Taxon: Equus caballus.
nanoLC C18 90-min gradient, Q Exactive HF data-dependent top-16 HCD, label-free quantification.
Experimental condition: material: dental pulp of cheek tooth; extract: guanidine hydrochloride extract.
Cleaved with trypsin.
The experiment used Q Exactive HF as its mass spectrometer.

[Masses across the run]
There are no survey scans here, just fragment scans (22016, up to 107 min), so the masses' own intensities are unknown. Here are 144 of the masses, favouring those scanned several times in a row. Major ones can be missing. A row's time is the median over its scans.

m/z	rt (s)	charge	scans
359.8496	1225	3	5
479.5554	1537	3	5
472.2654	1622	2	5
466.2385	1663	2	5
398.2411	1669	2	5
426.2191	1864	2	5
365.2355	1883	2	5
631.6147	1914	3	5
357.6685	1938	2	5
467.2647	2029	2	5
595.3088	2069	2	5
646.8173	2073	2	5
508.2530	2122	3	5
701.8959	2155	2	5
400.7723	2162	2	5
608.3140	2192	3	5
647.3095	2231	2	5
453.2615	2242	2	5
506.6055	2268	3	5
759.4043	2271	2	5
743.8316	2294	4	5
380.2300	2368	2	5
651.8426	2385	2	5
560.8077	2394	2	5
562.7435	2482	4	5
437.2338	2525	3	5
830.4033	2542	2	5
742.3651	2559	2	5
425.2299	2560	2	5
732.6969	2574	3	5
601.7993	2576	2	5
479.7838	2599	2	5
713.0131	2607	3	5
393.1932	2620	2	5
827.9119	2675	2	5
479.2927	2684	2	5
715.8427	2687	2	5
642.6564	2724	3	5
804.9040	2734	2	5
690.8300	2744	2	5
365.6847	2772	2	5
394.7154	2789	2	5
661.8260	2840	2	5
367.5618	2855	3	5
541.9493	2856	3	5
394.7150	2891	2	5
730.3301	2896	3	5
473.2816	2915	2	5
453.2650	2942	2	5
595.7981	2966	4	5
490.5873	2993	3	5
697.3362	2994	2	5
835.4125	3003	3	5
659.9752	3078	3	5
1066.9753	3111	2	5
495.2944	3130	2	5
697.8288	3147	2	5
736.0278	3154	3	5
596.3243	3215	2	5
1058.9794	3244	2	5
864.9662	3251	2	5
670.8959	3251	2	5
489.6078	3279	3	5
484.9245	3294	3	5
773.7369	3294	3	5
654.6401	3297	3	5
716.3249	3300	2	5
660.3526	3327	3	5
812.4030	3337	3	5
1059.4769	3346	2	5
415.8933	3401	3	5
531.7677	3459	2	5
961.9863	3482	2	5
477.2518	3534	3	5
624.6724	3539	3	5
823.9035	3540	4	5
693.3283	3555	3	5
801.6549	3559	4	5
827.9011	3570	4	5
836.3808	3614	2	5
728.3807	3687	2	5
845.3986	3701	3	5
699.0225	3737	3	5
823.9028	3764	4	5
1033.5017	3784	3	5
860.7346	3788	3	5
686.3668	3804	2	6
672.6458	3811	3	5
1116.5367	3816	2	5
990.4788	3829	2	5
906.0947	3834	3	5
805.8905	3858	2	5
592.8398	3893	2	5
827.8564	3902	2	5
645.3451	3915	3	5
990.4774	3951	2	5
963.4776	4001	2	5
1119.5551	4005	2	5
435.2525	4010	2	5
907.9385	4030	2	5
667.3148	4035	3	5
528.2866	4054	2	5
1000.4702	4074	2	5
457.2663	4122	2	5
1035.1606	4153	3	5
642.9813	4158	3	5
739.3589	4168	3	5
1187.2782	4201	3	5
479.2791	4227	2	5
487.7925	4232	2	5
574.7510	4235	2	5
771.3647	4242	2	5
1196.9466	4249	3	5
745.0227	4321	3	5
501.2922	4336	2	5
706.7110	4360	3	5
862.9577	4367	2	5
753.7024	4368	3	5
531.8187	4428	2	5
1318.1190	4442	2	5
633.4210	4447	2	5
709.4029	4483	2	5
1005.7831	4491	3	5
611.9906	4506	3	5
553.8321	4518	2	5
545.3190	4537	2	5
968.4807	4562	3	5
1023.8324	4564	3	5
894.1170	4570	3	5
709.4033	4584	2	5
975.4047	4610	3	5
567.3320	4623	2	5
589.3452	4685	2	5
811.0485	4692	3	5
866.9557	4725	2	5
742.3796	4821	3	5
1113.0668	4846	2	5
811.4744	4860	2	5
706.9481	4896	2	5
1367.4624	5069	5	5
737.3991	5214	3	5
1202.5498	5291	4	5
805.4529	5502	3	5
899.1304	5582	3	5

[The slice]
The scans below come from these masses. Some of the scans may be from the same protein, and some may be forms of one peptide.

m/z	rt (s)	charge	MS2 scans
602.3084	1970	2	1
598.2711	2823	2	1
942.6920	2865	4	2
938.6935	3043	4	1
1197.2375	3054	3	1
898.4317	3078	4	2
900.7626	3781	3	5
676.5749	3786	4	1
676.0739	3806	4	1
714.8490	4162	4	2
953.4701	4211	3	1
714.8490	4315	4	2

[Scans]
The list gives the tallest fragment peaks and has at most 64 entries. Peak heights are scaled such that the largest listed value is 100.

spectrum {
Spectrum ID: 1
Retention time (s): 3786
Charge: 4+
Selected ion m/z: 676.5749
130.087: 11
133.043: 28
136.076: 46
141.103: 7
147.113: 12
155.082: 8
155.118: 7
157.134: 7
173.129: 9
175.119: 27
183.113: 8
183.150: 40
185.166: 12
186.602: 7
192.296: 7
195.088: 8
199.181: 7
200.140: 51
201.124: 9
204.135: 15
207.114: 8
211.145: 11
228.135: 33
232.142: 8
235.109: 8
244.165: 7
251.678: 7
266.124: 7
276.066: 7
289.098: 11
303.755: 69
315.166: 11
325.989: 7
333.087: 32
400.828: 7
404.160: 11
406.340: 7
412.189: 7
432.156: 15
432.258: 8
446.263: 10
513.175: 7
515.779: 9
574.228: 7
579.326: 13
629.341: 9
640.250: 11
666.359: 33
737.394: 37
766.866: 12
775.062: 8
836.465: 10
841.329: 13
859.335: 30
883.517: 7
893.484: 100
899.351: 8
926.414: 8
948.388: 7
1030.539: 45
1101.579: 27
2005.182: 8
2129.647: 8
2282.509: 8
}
Peak annotations:
y_1: 175.119
y_2: 232.142
y_4: 432.258
y_5: 579.326
y_6: 666.359
y_7: 737.394
y_8: 836.465
y_9: 893.484
y_10: 1030.539
y_10++: 515.779
y_11: 1101.579
y_13++: 629.341
y_15++: 766.866
b_3: 228.135
b_10: 859.335
b_10-H2O: 841.329
a_3: 200.140
internal GP: 155.082
internal SL-CO: 173.129
internal SL-H2O: 183.113
internal PL-CO: 183.150
internal HG: 195.088
internal SL: 201.124
internal SF-CO: 207.114
internal PL: 211.145
internal SF: 235.109
internal AHG: 266.124
internal C[Carbamidomethyl]D: 276.066
internal C[Carbamidomethyl]Q: 289.098
internal GVAS: 315.166
internal C[Carbamidomethyl]DG: 333.087
internal VC[Carbamidomethyl]DG: 432.156
C(cam) immonium: 133.043
Call: GGIC[Carbamidomethyl]QGDGGGPLVC[Carbamidomethyl]DGVAHGVASFSLGR as its M+3 isotope, 99%

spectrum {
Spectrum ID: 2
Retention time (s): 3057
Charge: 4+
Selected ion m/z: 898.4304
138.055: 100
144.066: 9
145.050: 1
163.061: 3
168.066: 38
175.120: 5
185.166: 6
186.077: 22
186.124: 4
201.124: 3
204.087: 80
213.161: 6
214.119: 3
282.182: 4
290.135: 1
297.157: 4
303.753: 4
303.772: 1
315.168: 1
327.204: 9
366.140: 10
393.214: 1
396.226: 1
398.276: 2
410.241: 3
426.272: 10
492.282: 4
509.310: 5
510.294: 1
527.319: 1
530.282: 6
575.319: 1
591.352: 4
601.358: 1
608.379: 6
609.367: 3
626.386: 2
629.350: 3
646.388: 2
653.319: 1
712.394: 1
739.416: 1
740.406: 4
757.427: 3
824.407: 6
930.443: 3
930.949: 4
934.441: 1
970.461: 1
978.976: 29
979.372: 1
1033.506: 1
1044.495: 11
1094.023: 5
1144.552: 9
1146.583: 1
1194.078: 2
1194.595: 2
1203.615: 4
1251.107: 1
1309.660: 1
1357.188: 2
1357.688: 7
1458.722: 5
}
Peak annotations:
y_1: 175.120
y_6: 646.388
y_11: 1203.615
y_14++: 824.407
y_16++: 930.443
y_17++: 978.976
y_18++: 1044.495
y_19++: 1094.023
y_20++: 1144.552
y_21++: 1194.078
y_22++: 1251.107
b_2: 213.161
b_3: 327.204
b_4: 426.272
b_5: 527.319
b_6: 626.386
b_7: 757.427
y_3-H2O++: 186.124
y_17-NH3++: 970.461
b_5-H2O: 509.310
b_5-NH3: 510.294
b_6-H2O: 608.379
b_6-NH3: 609.367
b_7-H2O: 739.416
b_7-NH3: 740.406
a_2: 185.166
a_4: 398.276
HexNAc fragment: 138.055
HexNAc fragment: 144.066
HexNAc-2H2O: 168.066
HexNAc-H2O: 186.077
HexNAc: 204.087
HexHexNAc: 366.140
Y0++: 1357.188
Y1++: 1458.722
internal VT: 201.124
internal NV: 214.119
internal NVT-H2O: 297.157
internal NVT: 315.168
y_16++ isotope: 930.949
Y0++ isotope: 1357.688
Call: VLNVTVMPPDQC[Carbamidomethyl]RPNSVC[Carbamidomethyl]TGVLTR plus an N-glycan near 876 Da; its composition is open, taking the precursor as the M+1 isotope peak, 90%

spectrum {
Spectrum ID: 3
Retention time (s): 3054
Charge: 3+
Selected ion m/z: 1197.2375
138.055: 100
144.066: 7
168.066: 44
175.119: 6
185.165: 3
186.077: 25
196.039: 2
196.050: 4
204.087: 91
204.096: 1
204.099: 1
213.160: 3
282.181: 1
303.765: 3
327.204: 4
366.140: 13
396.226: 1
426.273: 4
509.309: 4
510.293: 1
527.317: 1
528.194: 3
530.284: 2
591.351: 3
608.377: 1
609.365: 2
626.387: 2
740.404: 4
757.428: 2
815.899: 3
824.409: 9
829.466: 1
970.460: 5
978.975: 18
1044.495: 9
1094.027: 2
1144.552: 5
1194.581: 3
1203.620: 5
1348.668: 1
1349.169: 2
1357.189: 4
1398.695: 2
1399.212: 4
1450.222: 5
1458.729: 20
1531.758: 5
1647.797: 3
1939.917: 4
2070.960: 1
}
Peak annotations:
y_1: 175.119
y_11: 1203.620
y_14: 1647.797
y_14++: 824.409
y_17++: 978.975
y_18++: 1044.495
y_19++: 1094.027
y_20++: 1144.552
b_2: 213.160
b_3: 327.204
b_4: 426.273
b_5: 527.317
b_6: 626.387
b_7: 757.428
y_14-NH3++: 815.899
y_17-NH3: 1939.917
y_17-NH3++: 970.460
y_18-NH3: 2070.960
b_5-H2O: 509.309
b_5-NH3: 510.293
b_6-H2O: 608.377
b_6-NH3: 609.365
b_7-NH3: 740.404
a_2: 185.165
HexNAc fragment: 138.055
HexNAc fragment: 144.066
HexNAc-2H2O: 168.066
HexNAc-H2O: 186.077
HexNAc: 204.087
HexHexNAc: 366.140
Hex2HexNAc: 528.194
Y0++: 1357.189
Y1++: 1458.729
Y1+Fuc++: 1531.758
Call: VLN[Glycan:HexNAc2Hex2Fuc1]VTVMPPDQC[Carbamidomethyl]RPNSVC[Carbamidomethyl]TGVLTR, 90%

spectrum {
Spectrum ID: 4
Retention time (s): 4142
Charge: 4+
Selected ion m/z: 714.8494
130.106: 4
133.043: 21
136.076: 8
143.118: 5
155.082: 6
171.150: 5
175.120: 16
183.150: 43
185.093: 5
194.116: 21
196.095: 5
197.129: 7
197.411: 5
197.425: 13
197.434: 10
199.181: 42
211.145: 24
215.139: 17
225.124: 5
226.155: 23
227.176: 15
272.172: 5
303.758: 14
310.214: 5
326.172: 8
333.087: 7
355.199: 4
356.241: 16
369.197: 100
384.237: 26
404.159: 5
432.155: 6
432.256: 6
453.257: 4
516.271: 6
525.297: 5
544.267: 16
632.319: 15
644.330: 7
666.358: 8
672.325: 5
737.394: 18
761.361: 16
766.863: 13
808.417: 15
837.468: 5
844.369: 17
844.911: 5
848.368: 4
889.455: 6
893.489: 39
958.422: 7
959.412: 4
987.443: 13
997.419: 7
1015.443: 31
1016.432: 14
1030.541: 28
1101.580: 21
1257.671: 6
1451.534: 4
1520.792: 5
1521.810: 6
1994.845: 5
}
Peak annotations:
y_1: 175.120
y_4: 432.256
y_6: 666.358
y_7: 737.394
y_7++: 369.197
y_9: 893.489
y_10: 1030.541
y_11: 1101.580
y_13: 1257.671
y_15++: 766.863
b_4: 384.237
b_5: 544.267
b_6: 672.325
b_8: 844.369
b_10: 958.422
b_11: 1015.443
b_11-H2O: 997.419
a_4: 356.241
a_5: 516.271
a_6: 644.330
a_11: 987.443
internal GP: 155.082
internal PL-CO: 183.150
internal PL: 211.145
internal PLV: 310.214
internal C[Carbamidomethyl]DG: 333.087
internal VC[Carbamidomethyl]DG: 432.155
C(cam) immonium: 133.043
Call: RGGIC[Carbamidomethyl]QGDGGGPLVC[Carbamidomethyl]DGVAHGVASFSLGR, 99%

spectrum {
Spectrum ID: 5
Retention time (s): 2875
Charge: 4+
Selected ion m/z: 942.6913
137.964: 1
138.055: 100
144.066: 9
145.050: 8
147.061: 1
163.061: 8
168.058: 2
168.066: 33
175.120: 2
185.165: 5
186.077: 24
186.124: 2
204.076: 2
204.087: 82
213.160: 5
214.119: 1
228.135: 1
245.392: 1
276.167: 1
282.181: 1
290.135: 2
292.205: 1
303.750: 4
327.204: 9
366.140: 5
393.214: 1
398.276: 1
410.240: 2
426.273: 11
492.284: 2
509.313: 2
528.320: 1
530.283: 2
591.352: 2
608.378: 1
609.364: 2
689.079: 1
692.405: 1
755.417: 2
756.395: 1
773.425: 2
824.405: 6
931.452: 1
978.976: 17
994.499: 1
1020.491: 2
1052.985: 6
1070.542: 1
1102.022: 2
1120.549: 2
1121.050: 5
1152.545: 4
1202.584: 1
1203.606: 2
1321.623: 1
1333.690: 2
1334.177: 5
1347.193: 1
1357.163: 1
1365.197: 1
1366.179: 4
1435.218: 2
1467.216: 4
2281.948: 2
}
Peak annotations: nothing assigned
Call: not identified

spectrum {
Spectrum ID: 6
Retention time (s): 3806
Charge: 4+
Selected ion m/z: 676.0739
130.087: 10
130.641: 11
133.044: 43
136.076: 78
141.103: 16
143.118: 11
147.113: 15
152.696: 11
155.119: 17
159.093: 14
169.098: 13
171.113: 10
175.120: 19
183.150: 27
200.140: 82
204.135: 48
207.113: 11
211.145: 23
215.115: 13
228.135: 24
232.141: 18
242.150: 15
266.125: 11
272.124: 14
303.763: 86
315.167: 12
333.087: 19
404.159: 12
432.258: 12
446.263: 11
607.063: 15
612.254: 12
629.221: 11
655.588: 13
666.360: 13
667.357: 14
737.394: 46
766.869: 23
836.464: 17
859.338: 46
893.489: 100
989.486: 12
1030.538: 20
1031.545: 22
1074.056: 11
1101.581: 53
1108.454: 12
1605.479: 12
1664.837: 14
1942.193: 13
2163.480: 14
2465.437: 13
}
Peak annotations:
y_1: 175.120
y_2: 232.141
y_4: 432.258
y_6: 666.360
y_7: 737.394
y_8: 836.464
y_9: 893.489
y_10: 1030.538
y_11: 1101.581
y_15++: 766.869
b_3: 228.135
b_10: 859.338
y_2-NH3: 215.115
a_3: 200.140
internal GI-CO: 143.118
internal GI: 171.113
internal PL-CO: 183.150
internal PL: 211.145
internal AHG: 266.125
internal DGV: 272.124
internal GVAS: 315.167
internal C[Carbamidomethyl]DG: 333.087
C(cam) immonium: 133.044
y_10 isotope: 1031.545
Call: GGIC[Carbamidomethyl]QGDGGGPLVC[Carbamidomethyl]DGVAHGVASFSLGR as its M+1 isotope, 90%

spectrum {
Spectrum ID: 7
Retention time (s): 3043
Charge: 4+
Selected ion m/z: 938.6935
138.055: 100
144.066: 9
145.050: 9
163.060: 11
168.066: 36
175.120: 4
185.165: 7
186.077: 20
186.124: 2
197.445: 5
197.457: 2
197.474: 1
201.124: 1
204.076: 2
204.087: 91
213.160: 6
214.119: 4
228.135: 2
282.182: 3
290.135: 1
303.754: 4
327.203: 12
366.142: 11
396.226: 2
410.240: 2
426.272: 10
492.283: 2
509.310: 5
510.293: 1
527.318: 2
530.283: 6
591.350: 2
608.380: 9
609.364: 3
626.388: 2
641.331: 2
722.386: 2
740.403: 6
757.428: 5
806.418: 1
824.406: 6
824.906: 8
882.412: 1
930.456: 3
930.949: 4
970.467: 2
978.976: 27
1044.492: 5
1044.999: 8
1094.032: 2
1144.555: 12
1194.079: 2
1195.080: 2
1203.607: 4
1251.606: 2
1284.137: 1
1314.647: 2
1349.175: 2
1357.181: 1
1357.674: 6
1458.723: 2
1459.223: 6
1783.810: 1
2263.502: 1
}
Peak annotations:
y_1: 175.120
y_7: 806.418
y_11: 1203.607
y_14++: 824.406
y_16++: 930.456
y_17++: 978.976
y_18++: 1044.492
y_19++: 1094.032
y_20++: 1144.555
y_21++: 1194.079
b_2: 213.160
b_3: 327.203
b_4: 426.272
b_5: 527.318
b_6: 626.388
b_7: 757.428
y_3-H2O++: 186.124
y_17-NH3++: 970.467
b_5-H2O: 509.310
b_5-NH3: 510.293
b_6-H2O: 608.380
b_6-NH3: 609.364
b_7-NH3: 740.403
a_2: 185.165
HexNAc fragment: 138.055
HexNAc fragment: 144.066
HexNAc-2H2O: 168.066
HexNAc-H2O: 186.077
HexNAc: 204.087
HexHexNAc: 366.142
Y0++: 1357.181
Y1++: 1458.723
internal VT: 201.124
internal NV: 214.119
internal LN: 228.135
y_14++ isotope: 824.906
y_16++ isotope: 930.949
y_18++ isotope: 1044.999
Y1++ isotope: 1459.223
Call: VLNVTVMPPDQC[Carbamidomethyl]RPNSVC[Carbamidomethyl]TGVLTR plus an N-glycan near 1038 Da; its composition is open, 90%

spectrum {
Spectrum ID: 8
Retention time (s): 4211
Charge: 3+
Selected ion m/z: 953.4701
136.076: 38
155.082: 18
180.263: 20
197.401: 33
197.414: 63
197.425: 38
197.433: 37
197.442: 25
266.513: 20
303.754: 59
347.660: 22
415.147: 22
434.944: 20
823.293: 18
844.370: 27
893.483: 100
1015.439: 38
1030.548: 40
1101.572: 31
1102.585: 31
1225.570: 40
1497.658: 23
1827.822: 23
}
Peak annotations:
y_9: 893.483
y_10: 1030.548
y_11: 1101.572
b_8: 844.370
b_11: 1015.439
b_13: 1225.570
Call: RGGIC[Carbamidomethyl]QGDGGGPLVC[Carbamidomethyl]DGVAHGVASFSLGR as its M+2 isotope, 60% / something unlisted, 40%

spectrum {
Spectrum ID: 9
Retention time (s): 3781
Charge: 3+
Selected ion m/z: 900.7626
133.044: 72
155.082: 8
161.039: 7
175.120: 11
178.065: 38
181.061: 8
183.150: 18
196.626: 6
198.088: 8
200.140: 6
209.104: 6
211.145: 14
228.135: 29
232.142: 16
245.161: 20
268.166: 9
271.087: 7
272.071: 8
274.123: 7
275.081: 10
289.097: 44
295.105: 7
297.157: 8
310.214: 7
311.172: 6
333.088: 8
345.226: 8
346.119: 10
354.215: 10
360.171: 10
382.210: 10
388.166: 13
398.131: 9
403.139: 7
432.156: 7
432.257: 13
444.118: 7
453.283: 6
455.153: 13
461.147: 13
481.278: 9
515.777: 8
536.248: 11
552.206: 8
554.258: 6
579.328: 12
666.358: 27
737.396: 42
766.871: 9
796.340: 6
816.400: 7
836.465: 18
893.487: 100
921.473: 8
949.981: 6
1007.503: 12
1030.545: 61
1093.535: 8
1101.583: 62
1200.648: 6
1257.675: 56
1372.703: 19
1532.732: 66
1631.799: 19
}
Compared with scan 4, the neutral mass is about 156.10 Da lighter. Recurring here: that scan's y_4, y_6, y_7, y_9, y_10, y_11, y_13 and y_15++. Moved by the same mass: that scan's b_4 to 228.135 (b_3 here), b_5 to 388.166 (b_4 here).
Peak annotations:
y_1: 175.120
y_2: 232.142
y_3: 345.226
y_4: 432.257
y_5: 579.328
y_6: 666.358
y_7: 737.396
y_8: 836.465
y_9: 893.487
y_10: 1030.545
y_10++: 515.777
y_11: 1101.583
y_12: 1200.648
y_13: 1257.675
y_14: 1372.703
y_15: 1532.732
y_15++: 766.871
y_16: 1631.799
y_16++: 816.400
y_18++: 921.473
y_19++: 949.981
b_3: 228.135
b_4: 388.166
a_3: 200.140
a_4: 360.171
internal GP: 155.082
internal PL-CO: 183.150
internal AH: 209.104
internal PL: 211.145
internal GPL: 268.166
internal IC[Carbamidomethyl]: 274.123
internal C[Carbamidomethyl]Q: 289.097
internal PLV: 310.214
internal C[Carbamidomethyl]DG: 333.088
internal C[Carbamidomethyl]QG: 346.119
internal VC[Carbamidomethyl]DG: 432.156
internal C[Carbamidomethyl]QGD: 461.147
C(cam) immonium: 133.044
Call: GGIC[Carbamidomethyl]QGDGGGPLVC[Carbamidomethyl]DGVAHGVASFSLGR, 99%

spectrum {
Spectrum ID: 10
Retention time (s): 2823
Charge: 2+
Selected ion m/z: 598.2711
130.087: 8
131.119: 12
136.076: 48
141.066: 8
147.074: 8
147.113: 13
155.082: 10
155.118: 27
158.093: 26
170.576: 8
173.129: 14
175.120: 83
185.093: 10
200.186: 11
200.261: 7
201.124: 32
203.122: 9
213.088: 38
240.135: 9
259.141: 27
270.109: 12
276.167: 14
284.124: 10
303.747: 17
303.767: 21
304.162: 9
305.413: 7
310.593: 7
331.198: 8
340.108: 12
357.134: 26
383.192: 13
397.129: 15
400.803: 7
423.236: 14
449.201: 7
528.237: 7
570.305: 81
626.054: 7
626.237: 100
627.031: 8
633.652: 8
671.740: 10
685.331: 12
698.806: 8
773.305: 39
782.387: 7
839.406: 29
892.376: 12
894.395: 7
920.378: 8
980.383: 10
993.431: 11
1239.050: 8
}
Peak annotations:
y_1: 175.120
y_2: 276.167
y_3: 423.236
y_4: 570.305
y_5: 685.331
y_6: 782.387
y_7: 839.406
b_3: 357.134
b_6: 626.237
b_7: 773.305
b_8: 920.378
y_1-NH3: 158.093
y_2-NH3: 259.141
b_3-NH3: 340.108
b_4-NH3: 397.129
a_8: 892.376
internal GP: 155.082
internal PD-CO: 185.093
internal PD: 213.088
internal GPD: 270.109
Call: C[Pyro-carbamidomethyl]GRGPDFFTR, 70% / something unlisted, 30%

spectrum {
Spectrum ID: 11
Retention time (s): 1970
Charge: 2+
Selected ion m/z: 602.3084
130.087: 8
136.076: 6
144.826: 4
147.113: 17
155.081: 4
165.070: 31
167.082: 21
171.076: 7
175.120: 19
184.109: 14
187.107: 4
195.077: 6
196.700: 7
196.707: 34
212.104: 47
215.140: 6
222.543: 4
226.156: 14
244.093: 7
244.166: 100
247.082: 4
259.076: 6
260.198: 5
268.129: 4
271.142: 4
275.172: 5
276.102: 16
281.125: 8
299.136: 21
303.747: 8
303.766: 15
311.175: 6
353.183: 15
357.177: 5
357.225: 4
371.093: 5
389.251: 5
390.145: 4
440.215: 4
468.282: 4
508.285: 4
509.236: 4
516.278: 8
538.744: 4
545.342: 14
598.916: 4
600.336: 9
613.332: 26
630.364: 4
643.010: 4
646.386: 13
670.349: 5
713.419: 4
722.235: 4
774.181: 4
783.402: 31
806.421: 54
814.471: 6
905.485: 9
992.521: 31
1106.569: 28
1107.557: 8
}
Peak annotations:
y_1: 175.120
y_3: 389.251
y_5: 545.342
y_6: 646.386
y_7: 806.421
y_8: 905.485
y_9: 992.521
y_10: 1106.569
b_2: 212.104
b_3: 299.136
b_2-NH3: 195.077
b_3-H2O: 281.125
a_2: 184.109
a_3: 271.142
Call: PNSVC[Carbamidomethyl]TGVLTR, 90%

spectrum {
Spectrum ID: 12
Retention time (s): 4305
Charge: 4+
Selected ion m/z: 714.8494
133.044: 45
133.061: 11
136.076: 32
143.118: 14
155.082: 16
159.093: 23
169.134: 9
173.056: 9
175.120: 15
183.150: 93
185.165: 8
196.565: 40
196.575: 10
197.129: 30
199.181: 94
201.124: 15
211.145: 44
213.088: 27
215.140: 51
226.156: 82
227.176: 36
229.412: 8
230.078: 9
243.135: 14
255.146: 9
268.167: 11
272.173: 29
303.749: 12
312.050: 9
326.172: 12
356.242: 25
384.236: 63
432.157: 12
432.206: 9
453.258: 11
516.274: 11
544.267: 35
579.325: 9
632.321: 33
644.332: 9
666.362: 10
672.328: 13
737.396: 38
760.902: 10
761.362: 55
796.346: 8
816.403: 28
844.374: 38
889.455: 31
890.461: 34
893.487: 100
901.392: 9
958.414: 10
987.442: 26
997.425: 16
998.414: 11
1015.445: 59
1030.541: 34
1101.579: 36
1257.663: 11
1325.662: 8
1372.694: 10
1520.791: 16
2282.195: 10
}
Same precursor as scan 4, but 3 min later. Shared peaks include that scan's b_11, y_1, y_6, y_7, y_9, y_10, y_11 and y_13.
Peak annotations:
y_1: 175.120
y_5: 579.325
y_6: 666.362
y_7: 737.396
y_9: 893.487
y_10: 1030.541
y_11: 1101.579
y_13: 1257.663
y_14: 1372.694
y_16++: 816.403
b_4: 384.236
b_5: 544.267
b_6: 672.328
b_8: 844.374
b_9: 901.392
b_10: 958.414
b_11: 1015.445
b_11-H2O: 997.425
b_11-NH3: 998.414
a_4: 356.242
a_5: 516.274
a_6: 644.332
a_11: 987.442
internal GDG: 230.078
internal GPL: 268.167
internal VC[Carbamidomethyl]DG: 432.157
C(cam) immonium: 133.044
Call: RGGIC[Carbamidomethyl]QGDGGGPLVC[Carbamidomethyl]DGVAHGVASFSLGR, 99%

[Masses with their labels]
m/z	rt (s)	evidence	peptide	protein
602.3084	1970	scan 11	PNSVC[Carbamidomethyl]TGVLTR	AZU1
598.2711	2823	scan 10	C[Pyro-carbamidomethyl]GRGPDFFTR (uncertain)	AZU1, if the peptide is right
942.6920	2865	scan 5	unlabelled	-
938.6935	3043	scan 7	VLNVTVMPPDQC[Carbamidomethyl]RPNSVC[Carbamidomethyl]TGVLTR plus an N-glycan near 1038 Da; its composition is open	AZU1
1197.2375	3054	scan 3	VLN[Glycan:HexNAc2Hex2Fuc1]VTVMPPDQC[Carbamidomethyl]RPNSVC[Carbamidomethyl]TGVLTR	AZU1
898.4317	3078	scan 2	VLNVTVMPPDQC[Carbamidomethyl]RPNSVC[Carbamidomethyl]TGVLTR plus an N-glycan near 876 Da; its composition is open, taking the precursor as the M+1 isotope peak	AZU1
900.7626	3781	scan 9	GGIC[Carbamidomethyl]QGDGGGPLVC[Carbamidomethyl]DGVAHGVASFSLGR	AZU1
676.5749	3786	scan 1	GGIC[Carbamidomethyl]QGDGGGPLVC[Carbamidomethyl]DGVAHGVASFSLGR as its M+3 isotope	AZU1
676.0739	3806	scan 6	GGIC[Carbamidomethyl]QGDGGGPLVC[Carbamidomethyl]DGVAHGVASFSLGR as its M+1 isotope	AZU1
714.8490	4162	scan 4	RGGIC[Carbamidomethyl]QGDGGGPLVC[Carbamidomethyl]DGVAHGVASFSLGR	AZU1
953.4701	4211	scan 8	RGGIC[Carbamidomethyl]QGDGGGPLVC[Carbamidomethyl]DGVAHGVASFSLGR as its M+2 isotope (uncertain)	AZU1, if the peptide is right
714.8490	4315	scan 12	RGGIC[Carbamidomethyl]QGDGGGPLVC[Carbamidomethyl]DGVAHGVASFSLGR	AZU1

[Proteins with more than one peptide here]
- Scans 1, 2, 3, 4, 6, 7, 9, 11 and 12: 4 peptides of Azurocidin (AZU1, A0A3Q2HZX9). These scans cover residues 168-220 of its 262 residues. Scans 8 and 10 may belong here too.